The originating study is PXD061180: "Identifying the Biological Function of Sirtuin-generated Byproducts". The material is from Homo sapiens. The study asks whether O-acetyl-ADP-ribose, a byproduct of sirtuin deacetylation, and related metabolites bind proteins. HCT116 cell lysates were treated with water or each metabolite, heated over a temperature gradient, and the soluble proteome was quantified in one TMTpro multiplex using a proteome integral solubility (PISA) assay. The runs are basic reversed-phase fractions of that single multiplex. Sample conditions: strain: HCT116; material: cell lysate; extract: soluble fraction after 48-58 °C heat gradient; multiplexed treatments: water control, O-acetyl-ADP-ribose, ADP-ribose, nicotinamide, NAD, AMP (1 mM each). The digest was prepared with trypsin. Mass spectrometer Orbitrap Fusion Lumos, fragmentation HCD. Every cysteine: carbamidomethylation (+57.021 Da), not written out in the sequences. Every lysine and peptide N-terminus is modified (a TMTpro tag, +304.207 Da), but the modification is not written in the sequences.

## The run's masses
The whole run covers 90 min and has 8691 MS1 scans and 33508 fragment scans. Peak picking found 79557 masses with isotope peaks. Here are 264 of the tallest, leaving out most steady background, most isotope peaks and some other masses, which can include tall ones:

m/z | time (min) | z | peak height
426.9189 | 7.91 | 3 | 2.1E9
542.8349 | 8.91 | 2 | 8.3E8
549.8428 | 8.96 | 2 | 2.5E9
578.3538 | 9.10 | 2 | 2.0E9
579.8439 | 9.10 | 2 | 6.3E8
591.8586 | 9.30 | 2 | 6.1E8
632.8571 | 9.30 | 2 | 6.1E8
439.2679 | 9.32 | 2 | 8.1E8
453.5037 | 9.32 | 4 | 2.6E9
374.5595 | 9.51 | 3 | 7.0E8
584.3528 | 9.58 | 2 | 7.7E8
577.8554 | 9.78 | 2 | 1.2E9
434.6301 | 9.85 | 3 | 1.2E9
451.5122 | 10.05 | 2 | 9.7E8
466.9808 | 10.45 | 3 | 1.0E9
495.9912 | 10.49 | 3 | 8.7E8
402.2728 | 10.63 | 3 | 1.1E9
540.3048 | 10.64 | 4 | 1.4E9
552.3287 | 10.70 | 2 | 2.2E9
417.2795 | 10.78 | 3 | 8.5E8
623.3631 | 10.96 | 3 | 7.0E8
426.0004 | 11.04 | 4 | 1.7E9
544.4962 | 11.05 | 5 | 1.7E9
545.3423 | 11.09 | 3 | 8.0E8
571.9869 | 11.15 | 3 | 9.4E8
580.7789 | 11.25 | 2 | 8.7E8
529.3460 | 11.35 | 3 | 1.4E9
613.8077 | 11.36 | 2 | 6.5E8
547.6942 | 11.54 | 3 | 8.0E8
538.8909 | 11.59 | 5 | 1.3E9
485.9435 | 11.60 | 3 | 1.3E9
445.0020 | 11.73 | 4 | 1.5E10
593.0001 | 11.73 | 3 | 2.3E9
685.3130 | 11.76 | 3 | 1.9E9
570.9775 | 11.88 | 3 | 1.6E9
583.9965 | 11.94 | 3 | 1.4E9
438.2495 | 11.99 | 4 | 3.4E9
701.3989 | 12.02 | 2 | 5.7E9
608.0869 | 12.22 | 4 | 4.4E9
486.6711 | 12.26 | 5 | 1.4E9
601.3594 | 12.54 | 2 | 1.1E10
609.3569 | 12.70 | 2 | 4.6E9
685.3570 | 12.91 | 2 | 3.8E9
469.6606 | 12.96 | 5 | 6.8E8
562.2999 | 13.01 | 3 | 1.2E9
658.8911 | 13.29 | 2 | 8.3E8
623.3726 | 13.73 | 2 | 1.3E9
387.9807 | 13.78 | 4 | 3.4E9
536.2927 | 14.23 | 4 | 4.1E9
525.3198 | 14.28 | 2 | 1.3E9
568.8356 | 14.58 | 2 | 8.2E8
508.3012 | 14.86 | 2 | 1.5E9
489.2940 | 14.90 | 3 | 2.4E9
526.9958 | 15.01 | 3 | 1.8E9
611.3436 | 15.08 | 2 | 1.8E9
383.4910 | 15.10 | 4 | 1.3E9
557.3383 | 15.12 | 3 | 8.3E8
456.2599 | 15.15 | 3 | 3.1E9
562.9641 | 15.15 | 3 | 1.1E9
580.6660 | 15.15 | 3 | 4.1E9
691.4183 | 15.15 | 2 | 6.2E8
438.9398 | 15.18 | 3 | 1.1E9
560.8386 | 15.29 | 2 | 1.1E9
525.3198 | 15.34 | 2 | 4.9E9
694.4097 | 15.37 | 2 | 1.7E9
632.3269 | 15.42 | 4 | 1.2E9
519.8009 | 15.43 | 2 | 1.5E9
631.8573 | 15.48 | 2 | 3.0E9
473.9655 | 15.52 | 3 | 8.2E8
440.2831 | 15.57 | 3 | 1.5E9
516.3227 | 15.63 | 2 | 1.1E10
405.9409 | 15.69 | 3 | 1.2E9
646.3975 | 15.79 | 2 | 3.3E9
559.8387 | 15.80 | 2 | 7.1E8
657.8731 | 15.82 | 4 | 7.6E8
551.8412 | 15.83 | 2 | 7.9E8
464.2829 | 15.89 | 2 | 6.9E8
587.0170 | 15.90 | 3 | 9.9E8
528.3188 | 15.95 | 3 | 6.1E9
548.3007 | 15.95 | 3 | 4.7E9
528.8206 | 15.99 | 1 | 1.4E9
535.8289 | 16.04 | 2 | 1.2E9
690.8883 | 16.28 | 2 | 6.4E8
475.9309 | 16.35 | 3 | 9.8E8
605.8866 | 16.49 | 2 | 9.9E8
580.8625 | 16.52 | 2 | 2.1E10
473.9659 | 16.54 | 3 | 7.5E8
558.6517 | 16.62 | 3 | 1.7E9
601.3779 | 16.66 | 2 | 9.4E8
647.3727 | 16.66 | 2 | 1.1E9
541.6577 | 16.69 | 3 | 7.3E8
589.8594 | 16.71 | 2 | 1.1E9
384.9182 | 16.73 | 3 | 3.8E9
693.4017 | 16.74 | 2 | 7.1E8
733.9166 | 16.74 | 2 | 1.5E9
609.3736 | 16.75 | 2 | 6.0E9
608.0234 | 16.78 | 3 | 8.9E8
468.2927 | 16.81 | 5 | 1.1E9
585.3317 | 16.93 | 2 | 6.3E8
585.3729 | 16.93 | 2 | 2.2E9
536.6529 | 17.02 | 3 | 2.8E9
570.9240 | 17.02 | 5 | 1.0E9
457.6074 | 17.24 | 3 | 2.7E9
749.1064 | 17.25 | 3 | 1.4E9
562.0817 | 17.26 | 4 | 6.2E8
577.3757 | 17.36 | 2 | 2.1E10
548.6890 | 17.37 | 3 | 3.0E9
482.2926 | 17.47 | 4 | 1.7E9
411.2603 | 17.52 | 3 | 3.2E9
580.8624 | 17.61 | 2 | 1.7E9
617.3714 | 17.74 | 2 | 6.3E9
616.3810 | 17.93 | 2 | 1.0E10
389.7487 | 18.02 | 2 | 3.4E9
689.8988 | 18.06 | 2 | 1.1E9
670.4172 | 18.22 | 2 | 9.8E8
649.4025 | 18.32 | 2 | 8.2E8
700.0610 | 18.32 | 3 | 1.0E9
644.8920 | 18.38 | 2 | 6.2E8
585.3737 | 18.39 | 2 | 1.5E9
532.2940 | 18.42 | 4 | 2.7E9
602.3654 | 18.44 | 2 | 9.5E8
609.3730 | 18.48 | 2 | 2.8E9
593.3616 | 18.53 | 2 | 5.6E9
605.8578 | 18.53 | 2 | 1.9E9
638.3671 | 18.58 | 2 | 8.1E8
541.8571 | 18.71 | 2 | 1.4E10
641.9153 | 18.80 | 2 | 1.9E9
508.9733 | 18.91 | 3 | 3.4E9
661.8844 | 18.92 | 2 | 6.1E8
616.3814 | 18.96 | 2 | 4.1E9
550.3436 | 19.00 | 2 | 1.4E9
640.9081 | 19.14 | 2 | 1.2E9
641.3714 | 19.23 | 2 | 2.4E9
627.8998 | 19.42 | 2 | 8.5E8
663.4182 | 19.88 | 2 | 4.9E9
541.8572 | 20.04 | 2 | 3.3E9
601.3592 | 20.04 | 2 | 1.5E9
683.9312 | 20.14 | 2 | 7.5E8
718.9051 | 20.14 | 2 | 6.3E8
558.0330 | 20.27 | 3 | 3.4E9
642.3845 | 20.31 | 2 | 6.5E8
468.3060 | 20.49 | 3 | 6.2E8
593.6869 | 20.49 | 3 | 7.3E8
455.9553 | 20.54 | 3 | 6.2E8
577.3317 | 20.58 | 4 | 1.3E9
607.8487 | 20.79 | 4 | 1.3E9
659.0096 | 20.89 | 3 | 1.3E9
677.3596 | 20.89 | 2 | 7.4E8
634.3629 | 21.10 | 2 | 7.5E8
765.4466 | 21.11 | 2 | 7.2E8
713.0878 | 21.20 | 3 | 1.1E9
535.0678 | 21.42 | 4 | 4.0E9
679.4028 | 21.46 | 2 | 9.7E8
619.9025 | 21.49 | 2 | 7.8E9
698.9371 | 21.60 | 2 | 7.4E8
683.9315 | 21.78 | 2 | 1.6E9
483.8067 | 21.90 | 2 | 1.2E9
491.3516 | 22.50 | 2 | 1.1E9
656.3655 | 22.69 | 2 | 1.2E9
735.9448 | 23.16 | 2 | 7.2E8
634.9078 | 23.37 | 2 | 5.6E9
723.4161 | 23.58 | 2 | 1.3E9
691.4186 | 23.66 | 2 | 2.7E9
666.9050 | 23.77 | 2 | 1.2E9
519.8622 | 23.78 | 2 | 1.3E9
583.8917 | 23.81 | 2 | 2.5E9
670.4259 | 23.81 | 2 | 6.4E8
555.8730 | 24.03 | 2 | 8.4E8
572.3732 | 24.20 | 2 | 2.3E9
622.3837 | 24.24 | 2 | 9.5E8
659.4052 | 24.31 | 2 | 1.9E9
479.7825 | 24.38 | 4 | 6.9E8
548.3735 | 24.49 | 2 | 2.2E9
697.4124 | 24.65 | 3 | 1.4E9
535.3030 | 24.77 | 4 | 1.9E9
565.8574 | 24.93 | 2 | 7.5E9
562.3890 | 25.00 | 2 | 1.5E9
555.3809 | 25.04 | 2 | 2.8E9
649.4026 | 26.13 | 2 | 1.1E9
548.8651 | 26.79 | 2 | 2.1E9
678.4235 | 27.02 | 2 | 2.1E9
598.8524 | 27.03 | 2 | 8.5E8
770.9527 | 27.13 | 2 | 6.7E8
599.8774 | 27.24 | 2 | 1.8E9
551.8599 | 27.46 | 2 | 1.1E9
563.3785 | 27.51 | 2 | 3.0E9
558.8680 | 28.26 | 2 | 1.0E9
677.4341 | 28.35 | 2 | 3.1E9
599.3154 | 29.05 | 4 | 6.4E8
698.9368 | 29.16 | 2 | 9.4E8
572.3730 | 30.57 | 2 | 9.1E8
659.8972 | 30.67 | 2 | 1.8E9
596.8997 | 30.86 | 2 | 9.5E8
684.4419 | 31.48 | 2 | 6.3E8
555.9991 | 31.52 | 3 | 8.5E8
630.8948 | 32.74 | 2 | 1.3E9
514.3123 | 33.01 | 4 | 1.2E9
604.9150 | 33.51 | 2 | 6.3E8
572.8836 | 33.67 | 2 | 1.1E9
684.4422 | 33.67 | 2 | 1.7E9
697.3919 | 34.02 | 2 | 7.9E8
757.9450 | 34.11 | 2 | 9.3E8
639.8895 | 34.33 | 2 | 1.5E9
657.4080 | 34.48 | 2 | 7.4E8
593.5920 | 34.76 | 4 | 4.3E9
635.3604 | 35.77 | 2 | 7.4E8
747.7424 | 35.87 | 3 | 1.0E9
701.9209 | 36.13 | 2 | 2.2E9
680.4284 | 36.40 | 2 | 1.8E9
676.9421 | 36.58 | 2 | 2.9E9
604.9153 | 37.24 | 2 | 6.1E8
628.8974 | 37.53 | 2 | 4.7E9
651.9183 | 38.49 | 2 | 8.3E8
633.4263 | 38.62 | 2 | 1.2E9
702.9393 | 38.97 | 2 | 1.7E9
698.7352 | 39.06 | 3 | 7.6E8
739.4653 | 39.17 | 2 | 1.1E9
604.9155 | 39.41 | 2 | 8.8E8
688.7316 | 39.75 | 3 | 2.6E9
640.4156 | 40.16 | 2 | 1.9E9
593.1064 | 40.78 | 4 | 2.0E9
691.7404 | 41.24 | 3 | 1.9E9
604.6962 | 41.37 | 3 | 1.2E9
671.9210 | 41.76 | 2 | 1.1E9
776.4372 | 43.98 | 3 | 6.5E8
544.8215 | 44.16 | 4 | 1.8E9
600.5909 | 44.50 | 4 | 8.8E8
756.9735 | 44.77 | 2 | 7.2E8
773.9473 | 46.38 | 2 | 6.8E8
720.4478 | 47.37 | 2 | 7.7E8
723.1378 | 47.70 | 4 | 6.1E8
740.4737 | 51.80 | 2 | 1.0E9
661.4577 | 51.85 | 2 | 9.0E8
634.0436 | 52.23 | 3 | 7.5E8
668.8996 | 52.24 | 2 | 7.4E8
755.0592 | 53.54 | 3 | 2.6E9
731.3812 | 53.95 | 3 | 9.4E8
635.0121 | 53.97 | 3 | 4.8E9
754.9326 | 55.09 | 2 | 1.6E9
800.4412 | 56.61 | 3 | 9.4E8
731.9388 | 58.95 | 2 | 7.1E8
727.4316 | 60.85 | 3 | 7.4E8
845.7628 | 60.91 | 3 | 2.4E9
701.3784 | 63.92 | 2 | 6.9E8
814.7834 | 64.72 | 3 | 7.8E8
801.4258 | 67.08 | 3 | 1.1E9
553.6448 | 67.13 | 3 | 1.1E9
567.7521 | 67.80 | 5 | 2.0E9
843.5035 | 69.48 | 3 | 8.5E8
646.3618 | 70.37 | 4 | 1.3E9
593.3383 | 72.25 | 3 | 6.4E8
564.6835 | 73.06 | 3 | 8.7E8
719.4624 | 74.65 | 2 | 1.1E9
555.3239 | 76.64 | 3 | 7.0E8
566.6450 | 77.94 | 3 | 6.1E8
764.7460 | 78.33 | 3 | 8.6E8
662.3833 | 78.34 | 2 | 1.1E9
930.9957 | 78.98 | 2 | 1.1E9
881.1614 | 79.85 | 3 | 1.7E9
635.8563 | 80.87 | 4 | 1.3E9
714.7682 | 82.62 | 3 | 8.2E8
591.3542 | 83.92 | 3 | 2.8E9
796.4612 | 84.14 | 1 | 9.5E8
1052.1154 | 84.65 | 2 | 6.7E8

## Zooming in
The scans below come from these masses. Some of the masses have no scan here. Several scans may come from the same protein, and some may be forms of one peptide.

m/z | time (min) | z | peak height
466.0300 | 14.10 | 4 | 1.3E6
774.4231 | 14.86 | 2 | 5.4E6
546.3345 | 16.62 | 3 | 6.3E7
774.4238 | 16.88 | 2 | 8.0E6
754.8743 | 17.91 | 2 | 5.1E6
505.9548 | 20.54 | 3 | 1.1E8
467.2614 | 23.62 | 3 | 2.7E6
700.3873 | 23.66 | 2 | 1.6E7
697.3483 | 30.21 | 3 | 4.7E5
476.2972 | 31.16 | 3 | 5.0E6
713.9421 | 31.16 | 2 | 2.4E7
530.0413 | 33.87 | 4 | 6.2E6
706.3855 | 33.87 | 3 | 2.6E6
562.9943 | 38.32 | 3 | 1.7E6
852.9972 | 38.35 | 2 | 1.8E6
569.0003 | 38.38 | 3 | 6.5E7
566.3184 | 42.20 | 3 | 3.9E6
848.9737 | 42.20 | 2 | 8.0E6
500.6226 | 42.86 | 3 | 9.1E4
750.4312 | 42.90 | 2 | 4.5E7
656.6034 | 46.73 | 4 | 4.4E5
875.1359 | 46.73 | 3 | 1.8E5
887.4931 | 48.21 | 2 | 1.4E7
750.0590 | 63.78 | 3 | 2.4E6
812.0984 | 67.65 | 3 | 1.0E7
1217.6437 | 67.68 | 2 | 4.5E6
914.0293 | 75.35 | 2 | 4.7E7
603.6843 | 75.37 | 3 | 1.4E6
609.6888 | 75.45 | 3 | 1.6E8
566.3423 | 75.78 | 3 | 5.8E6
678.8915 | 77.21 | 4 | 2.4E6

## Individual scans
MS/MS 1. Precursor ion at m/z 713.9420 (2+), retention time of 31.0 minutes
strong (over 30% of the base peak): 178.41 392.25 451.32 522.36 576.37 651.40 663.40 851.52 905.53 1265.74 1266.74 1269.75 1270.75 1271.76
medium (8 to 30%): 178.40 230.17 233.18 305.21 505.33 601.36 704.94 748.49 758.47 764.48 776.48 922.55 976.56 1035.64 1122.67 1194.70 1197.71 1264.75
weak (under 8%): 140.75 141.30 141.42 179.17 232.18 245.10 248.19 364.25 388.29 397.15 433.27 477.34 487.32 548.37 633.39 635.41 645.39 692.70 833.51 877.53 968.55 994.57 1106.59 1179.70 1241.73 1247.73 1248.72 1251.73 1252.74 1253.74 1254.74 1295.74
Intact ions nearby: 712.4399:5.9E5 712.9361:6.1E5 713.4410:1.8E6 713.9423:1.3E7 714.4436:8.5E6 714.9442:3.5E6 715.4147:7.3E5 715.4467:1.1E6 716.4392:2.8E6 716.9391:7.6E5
Assigned peaks: 305.21 = cleaved tag, 364.25 = a1, 392.25 = b1, 451.32 = y1, 477.34 = a2, 487.32 = b2-H2O, 505.33 = b2, 522.36 = y2, 548.37 = a3, 576.37 = b3, 633.39 = y3-H2O, 635.41 = a4, 645.39 = b4-H2O, 651.40 = y3, 663.40 = b4, 704.94 = precursor-H2O++, 748.49 = a5, 758.47 = b5-H2O, 764.48 = y4, 776.48 = b5, 833.51 = y5-H2O, 851.52 = y5, 877.53 = a6, 905.53 = b6, 922.55 = y6, 976.56 = b7, 1035.64 = y7
Proposed peptides:
1. SLASIEAK, probability 99%
Protein: Protein ITPRID2 (ITPRID2, P28290)

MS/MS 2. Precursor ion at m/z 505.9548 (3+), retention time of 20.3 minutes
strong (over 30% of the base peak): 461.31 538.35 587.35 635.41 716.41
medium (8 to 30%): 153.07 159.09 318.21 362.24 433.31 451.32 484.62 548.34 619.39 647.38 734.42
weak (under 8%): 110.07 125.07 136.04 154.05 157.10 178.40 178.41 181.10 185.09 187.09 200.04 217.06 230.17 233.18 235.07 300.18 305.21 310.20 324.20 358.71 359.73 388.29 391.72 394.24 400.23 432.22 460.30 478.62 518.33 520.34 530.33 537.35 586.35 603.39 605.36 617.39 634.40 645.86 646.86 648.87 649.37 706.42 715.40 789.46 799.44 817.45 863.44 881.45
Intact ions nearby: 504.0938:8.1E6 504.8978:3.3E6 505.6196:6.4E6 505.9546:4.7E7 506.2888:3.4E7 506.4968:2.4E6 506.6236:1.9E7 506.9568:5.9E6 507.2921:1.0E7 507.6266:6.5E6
Assigned peaks: 157.10 = internal PS-CO, 159.09 = immonium W, 185.09 = internal PS, 217.06 = internal SM(ox)-H2O, 235.07 = internal SM(ox), 305.21 = cleaved tag, 318.21 = y3++, 359.73 = y4-CH4SO++, 362.24 = b1, 391.72 = y4++, 433.31 = a2, 451.32 = y1, 461.31 = b2, 484.62 = precursor-CH4SO+++, 520.34 = y2-H2O, 538.35 = y2, 617.39 = y3-H2O, 619.39 = a3, 635.41 = y3, 647.38 = b3, 706.42 = a4, 716.41 = b4-H2O, 734.42 = b4, 817.45 = b5-CH4SO, 863.44 = b5-H2O, 881.45 = b5
Proposed peptides:
1. GVWSM(ox)PSK, probability 99%
Protein: Palmitoyl-protein thioesterase ABHD10, mitochondrial (ABHD10, Q9NUJ1)

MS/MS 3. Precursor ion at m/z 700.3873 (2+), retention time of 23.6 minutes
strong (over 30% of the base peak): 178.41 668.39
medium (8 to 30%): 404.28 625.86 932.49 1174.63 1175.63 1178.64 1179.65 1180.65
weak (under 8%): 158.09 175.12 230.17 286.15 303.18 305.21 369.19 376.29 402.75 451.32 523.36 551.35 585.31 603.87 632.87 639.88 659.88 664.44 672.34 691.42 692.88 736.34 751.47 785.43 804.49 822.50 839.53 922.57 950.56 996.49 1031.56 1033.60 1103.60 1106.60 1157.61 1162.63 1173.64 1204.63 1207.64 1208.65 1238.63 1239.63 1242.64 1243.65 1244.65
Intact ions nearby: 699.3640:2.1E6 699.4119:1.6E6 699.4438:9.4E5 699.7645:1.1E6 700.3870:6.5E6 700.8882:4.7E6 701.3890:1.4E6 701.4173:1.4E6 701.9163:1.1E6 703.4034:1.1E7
Assigned peaks: 158.09 = y1-NH3, 175.12 = y1, 286.15 = y2-NH3, 303.18 = y2, 305.21 = cleaved tag, 376.29 = a1, 404.28 = b1, 523.36 = a2, 551.35 = b2, 585.31 = y5-CH4SO, 664.44 = b3, 668.39 = precursor-CH4SO++, 672.34 = y6-CH4SO, 736.34 = y6, 751.47 = b4, 785.43 = y7-CH4SO, 804.49 = b5-H2O, 822.50 = b5, 922.57 = a6, 932.49 = y8-CH4SO, 950.56 = b6, 996.49 = y8, 1033.60 = b7-CH4SO, 1207.64 = b8-H2O, 1208.65 = b8-H2O isotope
Proposed peptides:
1. VFLSAQM(ox)QR, probability 90%
Protein: Protein ITPRID2 (ITPRID2, P28290)

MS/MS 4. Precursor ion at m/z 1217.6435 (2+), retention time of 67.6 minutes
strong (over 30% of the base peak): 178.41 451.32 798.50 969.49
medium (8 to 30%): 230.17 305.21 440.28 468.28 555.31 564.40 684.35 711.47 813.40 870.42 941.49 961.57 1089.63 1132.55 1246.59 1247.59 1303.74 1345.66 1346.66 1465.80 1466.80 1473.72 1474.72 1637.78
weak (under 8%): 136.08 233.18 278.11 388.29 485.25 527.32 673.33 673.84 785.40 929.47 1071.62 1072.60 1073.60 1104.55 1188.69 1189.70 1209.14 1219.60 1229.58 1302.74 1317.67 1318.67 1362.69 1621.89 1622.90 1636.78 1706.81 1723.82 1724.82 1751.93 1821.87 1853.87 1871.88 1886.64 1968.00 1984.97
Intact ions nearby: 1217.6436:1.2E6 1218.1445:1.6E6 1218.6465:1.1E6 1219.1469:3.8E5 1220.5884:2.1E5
Assigned peaks: 136.08 = immonium Y, 278.11 = internal YN, 305.21 = cleaved tag, 440.28 = a1, 451.32 = y1, 468.28 = b1, 527.32 = a2, 555.31 = b2, 564.40 = y2, 684.35 = b3, 711.47 = y3, 785.40 = a4, 798.50 = y4, 813.40 = b4, 870.42 = b5, 941.49 = a6, 961.57 = y5, 969.49 = b6, 1071.62 = y6-H2O, 1072.60 = y6-NH3, 1073.60 = y6-NH3 isotope, 1089.63 = y6, 1104.55 = a7, 1132.55 = b7, 1188.69 = y7, 1189.70 = y7 isotope, 1209.14 = precursor-NH3++, 1246.59 = b8, 1247.59 = b8 isotope, 1302.74 = y8, 1317.67 = a9, 1318.67 = a9 isotope, 1345.66 = b9, 1346.66 = b9 isotope, 1465.80 = y9, 1466.80 = y9 isotope, 1473.72 = b10, 1474.72 = b10 isotope, 1621.89 = y11, 1622.90 = y11 isotope, 1636.78 = b11, 1637.78 = b11 isotope, 1723.82 = b12, 1724.82 = b12 isotope
Proposed peptides:
1. YSEEGVYNVQYSFIK, probability 99%
Protein: Palmitoyl-protein thioesterase ABHD10, mitochondrial (ABHD10, Q9NUJ1)

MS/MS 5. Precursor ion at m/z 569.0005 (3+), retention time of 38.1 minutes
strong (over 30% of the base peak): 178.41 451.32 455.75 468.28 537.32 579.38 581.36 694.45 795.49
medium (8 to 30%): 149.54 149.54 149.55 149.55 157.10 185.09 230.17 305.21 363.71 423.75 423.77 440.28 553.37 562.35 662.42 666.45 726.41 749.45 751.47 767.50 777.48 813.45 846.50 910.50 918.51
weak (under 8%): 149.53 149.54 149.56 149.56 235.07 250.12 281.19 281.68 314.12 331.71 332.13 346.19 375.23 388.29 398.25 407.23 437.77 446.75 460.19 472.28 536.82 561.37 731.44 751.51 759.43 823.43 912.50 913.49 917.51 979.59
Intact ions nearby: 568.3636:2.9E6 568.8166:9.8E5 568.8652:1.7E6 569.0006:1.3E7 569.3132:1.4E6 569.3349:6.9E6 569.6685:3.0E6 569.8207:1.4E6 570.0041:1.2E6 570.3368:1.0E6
Assigned peaks: 157.10 = internal PS-CO, 185.09 = internal PS, 235.07 = internal SM(ox), 281.68 = y2-NH3++, 305.21 = cleaved tag, 314.12 = internal PSM(ox)-H2O, 331.71 = y3-CH4SO++, 332.13 = internal PSM(ox), 363.71 = y3++, 375.23 = y4-CH4SO++, 407.23 = y4++, 423.75 = y5-CH4SO++, 440.28 = a1, 446.75 = y5-H2O++, 451.32 = y1, 455.75 = y5++, 460.19 = internal PSM(ox)Q, 468.28 = b1, 553.37 = a2, 561.37 = y2-H2O, 562.35 = y2-NH3, 579.38 = y2, 581.36 = b2, 662.42 = y3-CH4SO, 666.45 = a3, 694.45 = b3, 726.41 = y3, 749.45 = y4-CH4SO, 767.50 = a4, 777.48 = b4-H2O, 795.49 = b4, 813.45 = y4, 846.50 = y5-CH4SO, 910.50 = y5, 979.59 = b6
Proposed peptides:
1. YLLTPSM(ox)QK, probability 99%
Protein: Proteasome assembly chaperone 2 (PSMG2, Q969U7)

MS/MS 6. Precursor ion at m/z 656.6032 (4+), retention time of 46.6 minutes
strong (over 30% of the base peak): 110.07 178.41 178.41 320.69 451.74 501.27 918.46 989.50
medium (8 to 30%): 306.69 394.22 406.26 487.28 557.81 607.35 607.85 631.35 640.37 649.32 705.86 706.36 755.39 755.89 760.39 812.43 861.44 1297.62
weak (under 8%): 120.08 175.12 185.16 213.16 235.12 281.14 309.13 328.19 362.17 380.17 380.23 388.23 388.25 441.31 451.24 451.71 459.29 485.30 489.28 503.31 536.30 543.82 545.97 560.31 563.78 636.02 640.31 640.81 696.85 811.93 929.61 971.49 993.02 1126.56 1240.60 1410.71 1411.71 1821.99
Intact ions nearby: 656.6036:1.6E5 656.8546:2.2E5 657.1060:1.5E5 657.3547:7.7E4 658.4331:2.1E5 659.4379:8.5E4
Assigned peaks: 110.07 = immonium H, 120.08 = immonium F, 175.12 = y1, 185.16 = internal VI-CO, 213.16 = internal VI, 235.12 = internal PH, 309.13 = internal GGGH, 320.69 = b3++, 328.19 = internal DVI, 362.17 = internal FDV, 388.23 = y4, 394.22 = b4++, 406.26 = b1, 451.74 = b5++, 485.30 = b2-H2O, 489.28 = y5, 501.27 = b6++, 503.31 = b2, 557.81 = b7++, 560.31 = y6, 563.78 = y12++, 607.35 = b8++, 607.85 = b8++ isotope, 631.35 = y7, 640.31 = y15-H2O++, 640.37 = b3, 640.81 = y15-H2O++ isotope, 649.32 = y15++, 696.85 = y16-H2O++, 705.86 = y16++, 706.36 = y16++ isotope, 755.39 = y17++, 755.89 = y17++ isotope, 760.39 = y8, 811.93 = y18++, 861.44 = y9, 918.46 = y10, 971.49 = y11-H2O, 989.50 = y11, 1126.56 = y12, 1240.60 = y14, 1297.62 = y15, 1410.71 = y16, 1411.71 = y16 isotope
Proposed peptides:
1. TPHFDVIVIGGGHAGTEAATAAAR, probability 99%
Protein: 5-taurinomethyluridine-[tRNA] synthase subunit MTO1, mitochondrial (MTO1, Q9Y2Z2)

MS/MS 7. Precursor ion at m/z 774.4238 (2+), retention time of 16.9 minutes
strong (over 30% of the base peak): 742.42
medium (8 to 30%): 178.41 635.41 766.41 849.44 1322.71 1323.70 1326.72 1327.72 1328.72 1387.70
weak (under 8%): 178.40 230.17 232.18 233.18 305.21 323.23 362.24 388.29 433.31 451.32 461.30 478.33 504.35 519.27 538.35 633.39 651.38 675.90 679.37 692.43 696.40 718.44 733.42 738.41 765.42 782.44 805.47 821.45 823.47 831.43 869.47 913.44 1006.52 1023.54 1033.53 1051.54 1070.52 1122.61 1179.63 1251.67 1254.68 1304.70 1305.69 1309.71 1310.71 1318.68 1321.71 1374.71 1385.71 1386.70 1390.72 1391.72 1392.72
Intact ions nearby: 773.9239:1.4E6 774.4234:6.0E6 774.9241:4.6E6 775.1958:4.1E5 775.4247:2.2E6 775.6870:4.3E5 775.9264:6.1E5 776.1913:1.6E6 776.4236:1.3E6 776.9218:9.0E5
Compared with scan 2, the neutral mass is about 31.99 Da heavier. The peaks in common include scan 2's b1, b2, y1, y2 and y3. Shifted by that mass: scan 2's b3 to 679.37, b4 to 766.41, b5 to 913.44.
Assigned peaks: 305.21 = cleaved tag, 362.24 = b1, 433.31 = a2, 451.32 = y1, 461.30 = b2, 538.35 = y2, 635.41 = y3, 651.38 = a3, 679.37 = b3, 718.44 = y4-CH4SO, 738.41 = a4, 742.42 = precursor-CH4SO++, 765.42 = precursor-H2O++, 766.41 = b4, 782.44 = y4, 805.47 = y5-CH4SO, 849.44 = b5-CH4SO, 869.47 = y5, 913.44 = b5, 1023.54 = y6-CH4SO, 1033.53 = b7-CH4SO, 1070.52 = y6-NH3, 1122.61 = y7-CH4SO
Proposed peptides:
1. GVW(diox)SM(ox)PSK, probability 90%
Protein: Palmitoyl-protein thioesterase ABHD10, mitochondrial (ABHD10, Q9NUJ1)

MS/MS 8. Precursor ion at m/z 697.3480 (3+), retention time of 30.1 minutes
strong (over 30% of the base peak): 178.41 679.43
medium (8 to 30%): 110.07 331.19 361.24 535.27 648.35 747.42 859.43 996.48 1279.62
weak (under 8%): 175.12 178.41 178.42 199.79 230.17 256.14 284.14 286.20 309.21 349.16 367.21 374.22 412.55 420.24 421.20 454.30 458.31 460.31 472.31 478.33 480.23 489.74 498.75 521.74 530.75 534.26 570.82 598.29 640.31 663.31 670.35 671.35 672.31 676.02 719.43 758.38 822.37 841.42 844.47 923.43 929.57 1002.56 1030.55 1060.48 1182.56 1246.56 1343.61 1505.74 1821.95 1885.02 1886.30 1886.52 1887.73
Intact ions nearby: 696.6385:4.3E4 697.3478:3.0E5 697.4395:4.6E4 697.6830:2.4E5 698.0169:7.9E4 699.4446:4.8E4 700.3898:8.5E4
Assigned peaks: 110.07 = immonium H, 175.12 = y1, 420.24 = b1, 421.20 = internal PWH, 498.75 = y9-CH4SO++, 521.74 = y9-H2O++, 530.75 = y9++, 535.27 = b2, 640.31 = y11-CH4SO++, 648.35 = b3, 663.31 = y11-H2O++, 671.35 = y6-CH4SO, 672.31 = y11++, 676.02 = precursor-CH4SO+++, 719.43 = a4, 747.42 = b4, 758.38 = y7-CH4SO, 822.37 = y7, 844.47 = b5, 859.43 = y8-CH4SO, 923.43 = y8, 996.48 = y9-CH4SO, 1002.56 = a6, 1030.55 = b6, 1060.48 = y9, 1182.56 = y10-CH4SO, 1246.56 = y10, 1279.62 = y11-CH4SO, 1343.61 = y11
Proposed peptides:
1. DDIVPWHTSM(ox)QVADR, probability 99%
Protein: Palmitoyl-protein thioesterase ABHD10, mitochondrial (ABHD10, Q9NUJ1)

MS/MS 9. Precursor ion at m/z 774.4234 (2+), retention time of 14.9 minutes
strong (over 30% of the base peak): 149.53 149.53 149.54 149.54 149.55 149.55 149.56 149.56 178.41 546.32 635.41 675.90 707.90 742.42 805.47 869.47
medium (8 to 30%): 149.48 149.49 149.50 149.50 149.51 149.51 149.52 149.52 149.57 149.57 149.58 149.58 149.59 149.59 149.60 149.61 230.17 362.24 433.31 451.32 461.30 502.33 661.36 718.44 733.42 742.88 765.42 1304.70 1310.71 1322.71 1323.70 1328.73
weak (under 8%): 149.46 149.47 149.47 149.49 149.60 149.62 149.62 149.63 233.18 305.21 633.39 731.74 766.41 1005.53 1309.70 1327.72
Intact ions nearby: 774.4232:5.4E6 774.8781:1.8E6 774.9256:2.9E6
Assigned peaks: 305.21 = cleaved tag, 362.24 = b1, 433.31 = a2, 451.32 = y1, 461.30 = b2, 635.41 = y3, 661.36 = b3-H2O, 718.44 = y4-CH4SO, 742.42 = precursor-CH4SO++, 765.42 = precursor-H2O++, 766.41 = b4, 805.47 = y5-CH4SO, 869.47 = y5
Proposed peptides:
1. GVW(diox)SM(ox)PSK, probability 40%
Protein: Palmitoyl-protein thioesterase ABHD10, mitochondrial (ABHD10, Q9NUJ1), if the peptide is right

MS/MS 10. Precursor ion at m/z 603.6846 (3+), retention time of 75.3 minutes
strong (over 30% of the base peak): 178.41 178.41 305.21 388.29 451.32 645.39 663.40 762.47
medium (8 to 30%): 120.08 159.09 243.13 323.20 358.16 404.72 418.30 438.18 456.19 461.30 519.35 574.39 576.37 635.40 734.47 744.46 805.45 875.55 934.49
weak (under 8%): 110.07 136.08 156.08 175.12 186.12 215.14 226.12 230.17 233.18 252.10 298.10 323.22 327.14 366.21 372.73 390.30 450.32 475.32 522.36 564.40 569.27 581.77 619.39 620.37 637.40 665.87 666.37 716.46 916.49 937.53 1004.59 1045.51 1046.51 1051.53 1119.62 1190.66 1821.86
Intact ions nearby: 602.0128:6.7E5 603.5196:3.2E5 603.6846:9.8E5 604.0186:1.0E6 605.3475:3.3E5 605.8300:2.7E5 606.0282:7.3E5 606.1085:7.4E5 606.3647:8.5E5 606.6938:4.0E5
Assigned peaks: no ion series assigned
Proposed peptides: no reliable match

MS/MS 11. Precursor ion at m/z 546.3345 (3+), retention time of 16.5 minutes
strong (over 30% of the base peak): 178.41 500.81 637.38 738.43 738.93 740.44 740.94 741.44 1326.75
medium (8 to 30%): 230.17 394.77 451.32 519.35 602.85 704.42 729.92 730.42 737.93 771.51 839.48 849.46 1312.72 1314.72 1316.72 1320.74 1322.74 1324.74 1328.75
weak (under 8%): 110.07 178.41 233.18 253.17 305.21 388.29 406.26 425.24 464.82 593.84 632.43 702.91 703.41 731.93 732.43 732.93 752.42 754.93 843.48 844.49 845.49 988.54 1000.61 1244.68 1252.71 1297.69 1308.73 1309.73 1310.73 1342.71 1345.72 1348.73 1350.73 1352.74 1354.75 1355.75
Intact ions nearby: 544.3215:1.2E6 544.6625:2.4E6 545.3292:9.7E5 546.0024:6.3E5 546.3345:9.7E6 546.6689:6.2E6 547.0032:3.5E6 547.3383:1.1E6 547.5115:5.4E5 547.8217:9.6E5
Assigned peaks: 305.21 = cleaved tag, 394.77 = b4++, 406.26 = b1, 425.24 = y5++, 451.32 = y1, 500.81 = b6++, 519.35 = b2, 593.84 = b8++, 632.43 = b3, 637.38 = y3, 771.51 = b4-NH3, 849.46 = y5, 988.54 = y6-NH3, 1000.61 = b6
Proposed peptides:
1. TLIRPDGEK, probability 99%
Protein: Large ribosomal subunit protein uL23 (RPL23A, P62750)

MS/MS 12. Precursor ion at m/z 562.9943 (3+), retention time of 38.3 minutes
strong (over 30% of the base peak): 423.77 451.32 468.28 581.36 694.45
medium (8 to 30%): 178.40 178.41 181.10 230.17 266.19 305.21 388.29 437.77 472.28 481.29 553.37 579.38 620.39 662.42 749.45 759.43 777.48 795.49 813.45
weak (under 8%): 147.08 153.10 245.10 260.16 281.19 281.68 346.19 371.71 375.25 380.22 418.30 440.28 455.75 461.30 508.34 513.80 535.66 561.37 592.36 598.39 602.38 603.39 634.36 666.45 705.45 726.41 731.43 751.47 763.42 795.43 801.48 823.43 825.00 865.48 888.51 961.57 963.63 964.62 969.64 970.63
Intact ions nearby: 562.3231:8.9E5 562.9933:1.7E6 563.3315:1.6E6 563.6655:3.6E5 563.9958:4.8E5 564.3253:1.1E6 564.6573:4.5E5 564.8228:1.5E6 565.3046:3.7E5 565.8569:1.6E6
Relative to scan 5, the neutral mass is about 18.02 Da lighter. Shared peaks include scan 5's b1, b2, b3, y1, y2, y3, y4 and y5++. Shifted by that mass: that scan's b4 to 777.48, b6 to 961.57.
Assigned peaks: 281.68 = y2-NH3++, 305.21 = cleaved tag, 440.28 = a1, 451.32 = y1, 455.75 = y5++, 468.28 = b1, 553.37 = a2, 561.37 = y2-H2O, 579.38 = y2, 581.36 = b2, 662.42 = y3-CH4SO, 666.45 = a3, 694.45 = b3, 726.41 = y3, 749.45 = y4-CH4SO, 777.48 = b4, 795.43 = y4-H2O, 813.45 = y4, 961.57 = b6
Proposed peptides:
1. YLLT(-h2o)PSM(ox)QK, probability 85%
Protein: Proteasome assembly chaperone 2 (PSMG2, Q969U7)

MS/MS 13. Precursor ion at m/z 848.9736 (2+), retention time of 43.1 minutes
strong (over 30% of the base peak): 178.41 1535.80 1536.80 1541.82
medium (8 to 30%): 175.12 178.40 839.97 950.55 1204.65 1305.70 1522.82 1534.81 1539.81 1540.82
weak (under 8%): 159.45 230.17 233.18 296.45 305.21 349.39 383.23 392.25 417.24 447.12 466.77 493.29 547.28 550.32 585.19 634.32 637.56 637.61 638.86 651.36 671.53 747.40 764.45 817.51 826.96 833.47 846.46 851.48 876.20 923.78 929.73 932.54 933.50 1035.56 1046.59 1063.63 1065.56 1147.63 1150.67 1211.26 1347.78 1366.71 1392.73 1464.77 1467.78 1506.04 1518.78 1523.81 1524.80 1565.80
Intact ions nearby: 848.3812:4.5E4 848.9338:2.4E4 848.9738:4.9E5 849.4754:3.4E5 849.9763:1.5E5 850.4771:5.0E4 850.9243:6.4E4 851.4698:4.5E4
Assigned peaks: 175.12 = y1, 305.21 = cleaved tag, 392.25 = b1, 493.29 = b2, 547.28 = y5, 550.32 = b3, 634.32 = y6, 651.36 = b4, 747.40 = y7, 764.45 = b5, 833.47 = b6-H2O, 839.97 = precursor-H2O++, 846.46 = y8, 851.48 = b6, 932.54 = b7-H2O, 933.50 = y9, 950.55 = b7, 1046.59 = y10, 1063.63 = b8, 1147.63 = y11, 1150.67 = b9, 1204.65 = y12, 1305.70 = y13, 1522.82 = b13
Proposed peptides:
1. STGTISVISSGLDR, probability 99%
Protein: Cadherin-3 (CDH3, P22223)

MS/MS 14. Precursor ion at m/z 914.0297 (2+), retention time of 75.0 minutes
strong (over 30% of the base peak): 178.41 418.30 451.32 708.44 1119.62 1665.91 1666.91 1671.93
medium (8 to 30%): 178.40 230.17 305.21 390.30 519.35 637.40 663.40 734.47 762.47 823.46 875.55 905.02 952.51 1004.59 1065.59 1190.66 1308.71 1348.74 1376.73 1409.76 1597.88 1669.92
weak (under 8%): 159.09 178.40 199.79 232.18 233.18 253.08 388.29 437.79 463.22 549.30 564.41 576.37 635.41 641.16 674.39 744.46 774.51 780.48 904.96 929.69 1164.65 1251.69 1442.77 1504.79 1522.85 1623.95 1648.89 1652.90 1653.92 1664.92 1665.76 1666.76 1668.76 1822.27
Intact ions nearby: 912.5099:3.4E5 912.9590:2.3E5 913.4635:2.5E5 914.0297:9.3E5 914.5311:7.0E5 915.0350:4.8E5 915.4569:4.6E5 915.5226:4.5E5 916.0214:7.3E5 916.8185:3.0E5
Assigned peaks: 159.09 = immonium W, 305.21 = cleaved tag, 390.30 = a1, 418.30 = b1, 451.32 = y1, 519.35 = b2, 576.37 = b3, 635.41 = a4, 637.40 = y2, 663.40 = b4, 708.44 = y3, 734.47 = a5, 744.46 = b5-H2O, 762.47 = b5, 823.46 = y4, 875.55 = b6, 905.02 = precursor-H2O++, 952.51 = y5, 1004.59 = b7, 1065.59 = y6, 1119.62 = b8, 1164.65 = y7, 1190.66 = b9, 1251.69 = y8, 1308.71 = y9, 1348.74 = a10, 1376.73 = b10, 1409.76 = y10
Proposed peptides:
1. LTGSVLEDAWK, probability 99%
Protein: Polyadenylate-binding protein-interacting protein 1 (PAIP1, Q9H074)

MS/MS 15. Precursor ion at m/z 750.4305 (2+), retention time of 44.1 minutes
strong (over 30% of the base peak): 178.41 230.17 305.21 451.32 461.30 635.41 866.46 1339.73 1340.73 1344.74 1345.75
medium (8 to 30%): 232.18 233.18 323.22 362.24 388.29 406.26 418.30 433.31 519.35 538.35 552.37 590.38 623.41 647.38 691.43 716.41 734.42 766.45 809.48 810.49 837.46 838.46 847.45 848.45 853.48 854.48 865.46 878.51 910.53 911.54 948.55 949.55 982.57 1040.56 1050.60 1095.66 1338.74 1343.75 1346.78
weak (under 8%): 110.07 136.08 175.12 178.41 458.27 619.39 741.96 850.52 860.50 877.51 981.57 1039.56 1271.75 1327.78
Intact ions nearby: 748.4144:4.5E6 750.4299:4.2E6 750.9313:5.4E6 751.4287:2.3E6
Compared with scan 2, this peptide measures about 16.00 Da lighter. The peaks in common include scan 2's b1, b2, b3, b4, y1, y2 and y3. Shifted by that mass: scan 2's b5 to 865.46.
Assigned peaks: 305.21 = cleaved tag, 362.24 = b1, 433.31 = a2, 451.32 = y1, 461.30 = b2, 538.35 = y2, 619.39 = a3, 635.41 = y3, 647.38 = b3, 716.41 = b4-H2O, 734.42 = b4, 766.45 = y4, 837.46 = a5, 847.45 = b5-H2O, 853.48 = y5, 865.46 = b5, 1039.56 = y6
Proposed peptides:
1. GVWSMPSK, probability 99%
Protein: Palmitoyl-protein thioesterase ABHD10, mitochondrial (ABHD10, Q9NUJ1)
Another precursor seems to contribute: TLATWATK (2+), giving 519.35 = b2, 552.37 = y2, 590.38 = b3, 623.41 = y3, 691.43 = b4, 809.48 = y4, 877.51 = b5, 910.53 = y5, 948.55 = b6, 981.57 = y6

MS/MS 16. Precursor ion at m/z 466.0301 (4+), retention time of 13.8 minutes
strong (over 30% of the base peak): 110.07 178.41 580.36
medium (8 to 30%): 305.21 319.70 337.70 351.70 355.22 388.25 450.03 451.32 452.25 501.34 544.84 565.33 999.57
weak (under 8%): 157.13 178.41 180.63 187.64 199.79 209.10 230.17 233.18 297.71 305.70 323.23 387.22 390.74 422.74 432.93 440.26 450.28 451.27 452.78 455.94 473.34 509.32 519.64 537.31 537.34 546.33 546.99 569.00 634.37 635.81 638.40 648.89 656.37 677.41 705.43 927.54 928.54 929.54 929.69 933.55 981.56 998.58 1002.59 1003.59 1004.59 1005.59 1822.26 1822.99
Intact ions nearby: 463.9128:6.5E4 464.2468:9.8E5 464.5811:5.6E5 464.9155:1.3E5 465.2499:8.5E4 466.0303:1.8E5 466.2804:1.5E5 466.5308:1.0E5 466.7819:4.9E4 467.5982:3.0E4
Assigned peaks: 110.07 = immonium H, 305.21 = cleaved tag, 351.70 = b3++, 387.22 = b4++, 422.74 = b5++, 432.93 = y9+++, 450.03 = precursor-CH4SO++++, 450.28 = precursor-CH4SO++++ isotope, 451.32 = y1, 452.25 = b1, 452.78 = y5++, 501.34 = b2-CH4SO, 509.32 = y6++, 537.34 = a2, 544.84 = y7++, 565.33 = b2, 580.36 = y2, 638.40 = b3-CH4SO, 648.89 = y9++, 677.41 = y3, 705.43 = y10++
Proposed peptides:
1. M(ox)LHAAIARPEK, probability 99%
Protein: Palmitoyl-protein thioesterase ABHD10, mitochondrial (ABHD10, Q9NUJ1)

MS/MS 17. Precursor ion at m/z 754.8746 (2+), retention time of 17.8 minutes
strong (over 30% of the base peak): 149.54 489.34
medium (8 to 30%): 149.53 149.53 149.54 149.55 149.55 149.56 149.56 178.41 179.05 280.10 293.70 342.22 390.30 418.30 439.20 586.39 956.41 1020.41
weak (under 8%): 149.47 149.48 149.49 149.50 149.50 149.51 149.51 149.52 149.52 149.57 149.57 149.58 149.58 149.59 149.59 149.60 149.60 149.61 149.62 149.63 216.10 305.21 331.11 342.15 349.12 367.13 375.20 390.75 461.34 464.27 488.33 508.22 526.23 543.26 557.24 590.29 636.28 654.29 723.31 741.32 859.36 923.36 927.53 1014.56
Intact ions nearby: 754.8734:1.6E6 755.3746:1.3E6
Assigned peaks: 179.05 = y1, 280.10 = y2, 305.21 = cleaved tag, 342.15 = internal PPM(ox), 349.12 = y3-H2O, 367.13 = y3, 390.30 = a1, 418.30 = b1, 439.20 = internal PPPM(ox), 461.34 = a2, 489.34 = b2, 526.23 = internal PPPM(ox)S, 557.24 = internal PPM(ox)SQ, 586.39 = b3, 654.29 = internal PPPM(ox)SQ, 859.36 = y8-CH4SO, 923.36 = y8, 927.53 = b6, 956.41 = y9-CH4SO, 1014.56 = b7, 1020.41 = y9
Proposed peptides:
1. LAPPPM(ox)SQSTC, probability 99%
Protein: Protein ITPRID2 (ITPRID2, P28290)

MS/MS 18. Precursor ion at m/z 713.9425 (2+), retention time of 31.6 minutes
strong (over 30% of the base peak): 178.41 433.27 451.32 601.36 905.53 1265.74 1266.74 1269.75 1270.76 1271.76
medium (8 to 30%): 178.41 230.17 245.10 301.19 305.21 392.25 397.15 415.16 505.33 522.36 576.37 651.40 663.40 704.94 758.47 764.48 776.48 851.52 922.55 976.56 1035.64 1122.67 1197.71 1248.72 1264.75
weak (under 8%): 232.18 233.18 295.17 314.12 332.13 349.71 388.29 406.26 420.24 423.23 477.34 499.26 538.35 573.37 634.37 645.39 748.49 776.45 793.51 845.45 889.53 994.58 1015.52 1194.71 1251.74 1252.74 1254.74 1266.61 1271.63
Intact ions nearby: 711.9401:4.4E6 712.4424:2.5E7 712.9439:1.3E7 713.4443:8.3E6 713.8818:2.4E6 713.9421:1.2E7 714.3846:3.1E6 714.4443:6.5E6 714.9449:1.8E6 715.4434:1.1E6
The same precursor as scan 1. Shared peaks include scan 1's b7, y1, y2, y3, y4, y5, y6 and y7.
Assigned peaks: 305.21 = cleaved tag, 392.25 = b1, 451.32 = y1, 477.34 = a2, 505.33 = b2, 522.36 = y2, 576.37 = b3, 634.37 = y3-NH3, 645.39 = b4-H2O, 651.40 = y3, 663.40 = b4, 704.94 = precursor-H2O++, 748.49 = a5, 758.47 = b5-H2O, 764.48 = y4, 776.48 = b5, 851.52 = y5, 905.53 = b6, 922.55 = y6, 976.56 = b7, 1035.64 = y7
Proposed peptides:
1. SLASIEAK, probability 99%
Protein: Protein ITPRID2 (ITPRID2, P28290)

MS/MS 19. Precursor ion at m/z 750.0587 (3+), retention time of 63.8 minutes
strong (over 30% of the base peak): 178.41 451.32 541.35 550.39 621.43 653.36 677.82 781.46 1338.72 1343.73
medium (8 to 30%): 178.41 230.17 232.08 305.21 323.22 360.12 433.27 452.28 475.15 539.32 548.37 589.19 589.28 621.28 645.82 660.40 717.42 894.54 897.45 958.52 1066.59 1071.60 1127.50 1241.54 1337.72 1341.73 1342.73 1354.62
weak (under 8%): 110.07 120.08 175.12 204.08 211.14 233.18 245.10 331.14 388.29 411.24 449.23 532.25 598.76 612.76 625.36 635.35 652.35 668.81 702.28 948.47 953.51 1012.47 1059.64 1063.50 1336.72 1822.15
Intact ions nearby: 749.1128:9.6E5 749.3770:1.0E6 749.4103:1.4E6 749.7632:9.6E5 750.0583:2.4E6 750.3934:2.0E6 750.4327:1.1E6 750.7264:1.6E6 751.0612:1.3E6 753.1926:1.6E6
Assigned peaks: 120.08 = immonium F, 204.08 = internal CA-CO, 232.08 = internal CA, 245.10 = internal PM(ox), 305.21 = cleaved tag, 331.14 = internal CAV, 360.12 = internal PM(ox)D, 451.32 = y1, 452.28 = b1, 475.15 = internal PM(ox)DD, 539.32 = b2, 550.39 = y2, 589.19 = internal PM(ox)DDN, 621.43 = y3, 625.36 = a3, 635.35 = b3-H2O, 653.36 = b3, 702.28 = internal PM(ox)DDNL, 781.46 = y4, 894.54 = y5, 897.45 = b5, 948.47 = b6-CH4SO, 1012.47 = b6, 1063.50 = b7-CH4SO, 1127.50 = b7, 1241.54 = b8, 1354.62 = b9
Proposed peptides:
1. FSNPM(ox)DDNLICAVK, probability 98%
Protein: Polyadenylate-binding protein-interacting protein 1 (PAIP1, Q9H074)

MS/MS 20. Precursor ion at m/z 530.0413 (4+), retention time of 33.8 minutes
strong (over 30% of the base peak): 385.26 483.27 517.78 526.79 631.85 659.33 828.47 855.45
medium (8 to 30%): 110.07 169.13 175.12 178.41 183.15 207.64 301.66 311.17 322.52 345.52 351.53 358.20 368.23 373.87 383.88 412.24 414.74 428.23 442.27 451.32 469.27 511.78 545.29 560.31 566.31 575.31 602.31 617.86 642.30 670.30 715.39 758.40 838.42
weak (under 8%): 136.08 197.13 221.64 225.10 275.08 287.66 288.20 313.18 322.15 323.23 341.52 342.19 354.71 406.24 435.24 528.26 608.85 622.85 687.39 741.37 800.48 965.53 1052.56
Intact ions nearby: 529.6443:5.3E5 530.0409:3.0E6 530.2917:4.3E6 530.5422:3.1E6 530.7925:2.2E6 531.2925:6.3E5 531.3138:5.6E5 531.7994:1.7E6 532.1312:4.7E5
Assigned peaks: 110.07 = immonium H, 169.13 = internal PV-CO, 175.12 = y1, 197.13 = internal PV, 221.64 = b1++, 225.10 = internal HS, 275.08 = internal NC, 288.20 = y2, 301.66 = b2++, 311.17 = internal PVN, 322.15 = internal HSP, 322.52 = b5+++, 351.53 = b6+++, 358.20 = b3++, 368.23 = y3-NH3, 383.88 = b7+++, 385.26 = y3, 414.74 = b4++, 428.23 = y7++, 435.24 = internal LHSP, 442.27 = b1, 483.27 = b5++, 517.78 = b6-H2O++, 526.79 = b6++, 528.26 = y4-NH3, 545.29 = y4, 566.31 = b7-H2O++, 575.31 = b7++, 602.31 = b2, 622.85 = b8-H2O++, 631.85 = b8++, 642.30 = y5-NH3, 659.33 = y5, 687.39 = a3, 715.39 = b3, 741.37 = y6-NH3, 758.40 = y6, 800.48 = a4, 828.47 = b4, 838.42 = y7-NH3, 855.45 = y7, 965.53 = b5, 1052.56 = b6
Proposed peptides:
1. HCLLHSPIPVNCPIR, probability 99%
Protein: Palmitoyl-protein thioesterase ABHD10, mitochondrial (ABHD10, Q9NUJ1)

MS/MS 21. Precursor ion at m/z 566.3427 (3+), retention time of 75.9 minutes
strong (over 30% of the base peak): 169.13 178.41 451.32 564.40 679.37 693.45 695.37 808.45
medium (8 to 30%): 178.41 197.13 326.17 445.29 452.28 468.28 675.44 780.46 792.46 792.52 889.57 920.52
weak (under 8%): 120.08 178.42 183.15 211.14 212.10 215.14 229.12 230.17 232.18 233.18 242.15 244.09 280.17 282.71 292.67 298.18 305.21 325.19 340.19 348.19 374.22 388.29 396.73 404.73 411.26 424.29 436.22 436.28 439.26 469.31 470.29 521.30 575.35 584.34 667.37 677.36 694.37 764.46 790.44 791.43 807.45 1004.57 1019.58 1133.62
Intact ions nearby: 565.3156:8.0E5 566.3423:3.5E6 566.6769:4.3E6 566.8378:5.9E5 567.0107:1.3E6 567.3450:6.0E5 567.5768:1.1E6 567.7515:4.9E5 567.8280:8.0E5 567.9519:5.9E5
Assigned peaks: 120.08 = immonium F, 169.13 = internal PV-CO, 183.15 = internal LP-CO, 197.13 = internal PV, 211.14 = internal LP, 229.12 = internal VE, 242.15 = internal QL, 244.09 = internal N(deam)Q, 282.71 = y2++, 305.21 = cleaved tag, 326.17 = internal PVE, 424.29 = a1, 436.28 = y5-H2O++, 439.26 = internal LPVE, 445.29 = y5++, 451.32 = y1, 452.28 = b1, 564.40 = y2, 667.37 = a3, 675.44 = y3-H2O, 677.36 = b3-H2O, 693.45 = y3, 695.37 = b3, 780.46 = a4, 790.44 = b4-H2O, 791.43 = b4-NH3, 792.52 = y4, 808.45 = b4, 889.57 = y5, 1004.57 = b6, 1133.62 = b7
Proposed peptides:
1. FN(deam)QLPVELK, probability 70%
2. FNQ(deam)LPVELK, probability 30%
Protein: Palmitoyl-protein thioesterase ABHD10, mitochondrial (ABHD10, Q9NUJ1)

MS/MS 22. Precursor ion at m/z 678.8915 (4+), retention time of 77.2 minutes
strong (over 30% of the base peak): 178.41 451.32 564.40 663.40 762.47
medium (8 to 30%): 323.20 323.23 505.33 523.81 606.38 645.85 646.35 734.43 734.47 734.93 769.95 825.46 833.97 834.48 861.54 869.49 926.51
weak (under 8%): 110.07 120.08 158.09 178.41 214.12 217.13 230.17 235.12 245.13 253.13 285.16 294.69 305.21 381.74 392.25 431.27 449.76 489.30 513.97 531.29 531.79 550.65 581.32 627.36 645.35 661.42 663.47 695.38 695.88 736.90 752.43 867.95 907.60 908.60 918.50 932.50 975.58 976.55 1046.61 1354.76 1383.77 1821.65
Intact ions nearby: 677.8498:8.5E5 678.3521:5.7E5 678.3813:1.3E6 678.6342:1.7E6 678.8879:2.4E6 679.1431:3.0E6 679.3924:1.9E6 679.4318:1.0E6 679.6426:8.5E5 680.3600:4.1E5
Assigned peaks: 110.07 = immonium H, 120.08 = immonium F, 305.21 = cleaved tag, 449.76 = b5++, 451.32 = y1, 531.29 = b6++, 531.79 = b6++ isotope, 564.40 = y2, 645.35 = b8++, 645.85 = b8++ isotope, 646.35 = b8++ 2nd isotope, 663.47 = y3, 907.60 = y5, 908.60 = y5 isotope
Proposed peptides:
1. NQHTLYVEVTNEAPFVLK via the M+2 peak, probability 70%
Protein: Cadherin-3 (CDH3, P22223), if the peptide is right

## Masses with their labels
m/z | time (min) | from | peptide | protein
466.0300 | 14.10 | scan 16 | M(ox)LHAAIARPEK | ABHD10
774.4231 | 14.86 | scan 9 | GVW(diox)SM(ox)PSK (only a guess) | ABHD10, if the peptide is right
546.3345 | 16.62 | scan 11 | TLIRPDGEK | RPL23A
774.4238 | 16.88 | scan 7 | GVW(diox)SM(ox)PSK | ABHD10
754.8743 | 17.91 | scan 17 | LAPPPM(ox)SQSTC | ITPRID2
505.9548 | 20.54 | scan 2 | GVWSM(ox)PSK | ABHD10
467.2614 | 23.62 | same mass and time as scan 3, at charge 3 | VFLSAQM(ox)QR | ITPRID2
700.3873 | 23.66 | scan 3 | VFLSAQM(ox)QR | ITPRID2
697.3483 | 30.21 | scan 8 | DDIVPWHTSM(ox)QVADR | ABHD10
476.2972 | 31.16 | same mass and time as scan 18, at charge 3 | SLASIEAK | ITPRID2
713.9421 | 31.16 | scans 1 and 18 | SLASIEAK | ITPRID2
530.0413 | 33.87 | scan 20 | HCLLHSPIPVNCPIR | ABHD10
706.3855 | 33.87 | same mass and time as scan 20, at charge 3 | HCLLHSPIPVNCPIR | ABHD10
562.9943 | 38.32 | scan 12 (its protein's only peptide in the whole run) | YLLT(-h2o)PSM(ox)QK | PSMG2 (rests on one peptide)
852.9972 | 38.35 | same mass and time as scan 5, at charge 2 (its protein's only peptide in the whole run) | YLLTPSM(ox)QK | PSMG2 (rests on one peptide)
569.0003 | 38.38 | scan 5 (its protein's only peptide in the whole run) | YLLTPSM(ox)QK | PSMG2 (rests on one peptide)
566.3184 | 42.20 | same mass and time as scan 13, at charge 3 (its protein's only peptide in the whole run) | STGTISVISSGLDR | CDH3 (rests on one peptide)
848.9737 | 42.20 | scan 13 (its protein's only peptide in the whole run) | STGTISVISSGLDR | CDH3 (rests on one peptide)
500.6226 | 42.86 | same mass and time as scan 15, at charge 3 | GVWSMPSK | ABHD10
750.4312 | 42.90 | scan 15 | GVWSMPSK | ABHD10
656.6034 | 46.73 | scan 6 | TPHFDVIVIGGGHAGTEAATAAAR | MTO1
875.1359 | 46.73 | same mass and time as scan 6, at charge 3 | TPHFDVIVIGGGHAGTEAATAAAR | MTO1
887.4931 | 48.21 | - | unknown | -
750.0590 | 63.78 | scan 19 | FSNPM(ox)DDNLICAVK | PAIP1
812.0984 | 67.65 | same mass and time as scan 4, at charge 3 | YSEEGVYNVQYSFIK | ABHD10
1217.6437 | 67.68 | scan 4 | YSEEGVYNVQYSFIK | ABHD10
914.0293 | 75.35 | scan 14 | LTGSVLEDAWK | PAIP1
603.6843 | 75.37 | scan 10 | unknown | -
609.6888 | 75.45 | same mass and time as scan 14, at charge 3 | LTGSVLEDAWK | PAIP1
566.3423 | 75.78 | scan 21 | FN(deam)QLPVELK (site uncertain) | ABHD10
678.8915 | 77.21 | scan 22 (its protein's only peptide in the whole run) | NQHTLYVEVTNEAPFVLK via the M+2 peak (uncertain) | CDH3, if the peptide is right (rests on one peptide)

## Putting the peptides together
- Scans 1, 3, 17 and 18: 3 peptides of Protein ITPRID2 (ITPRID2, P28290). These scans cover residues 218-226, 665-672 and 834-844 of its 1259 residues.
- Scans 2, 4, 7, 8, 15, 16, 20 and 21: 6 peptides of Palmitoyl-protein thioesterase ABHD10, mitochondrial (ABHD10, Q9NUJ1). These scans cover residues 158-168, 186-194, 201-223, 228-242 and 249-263 of its 306 residues. Scan 9 may belong here too.
- Scans 14 and 19: 2 peptides of Polyadenylate-binding protein-interacting protein 1 (PAIP1, Q9H074). These scans cover residues 308-321 and 325-335 of its 479 residues.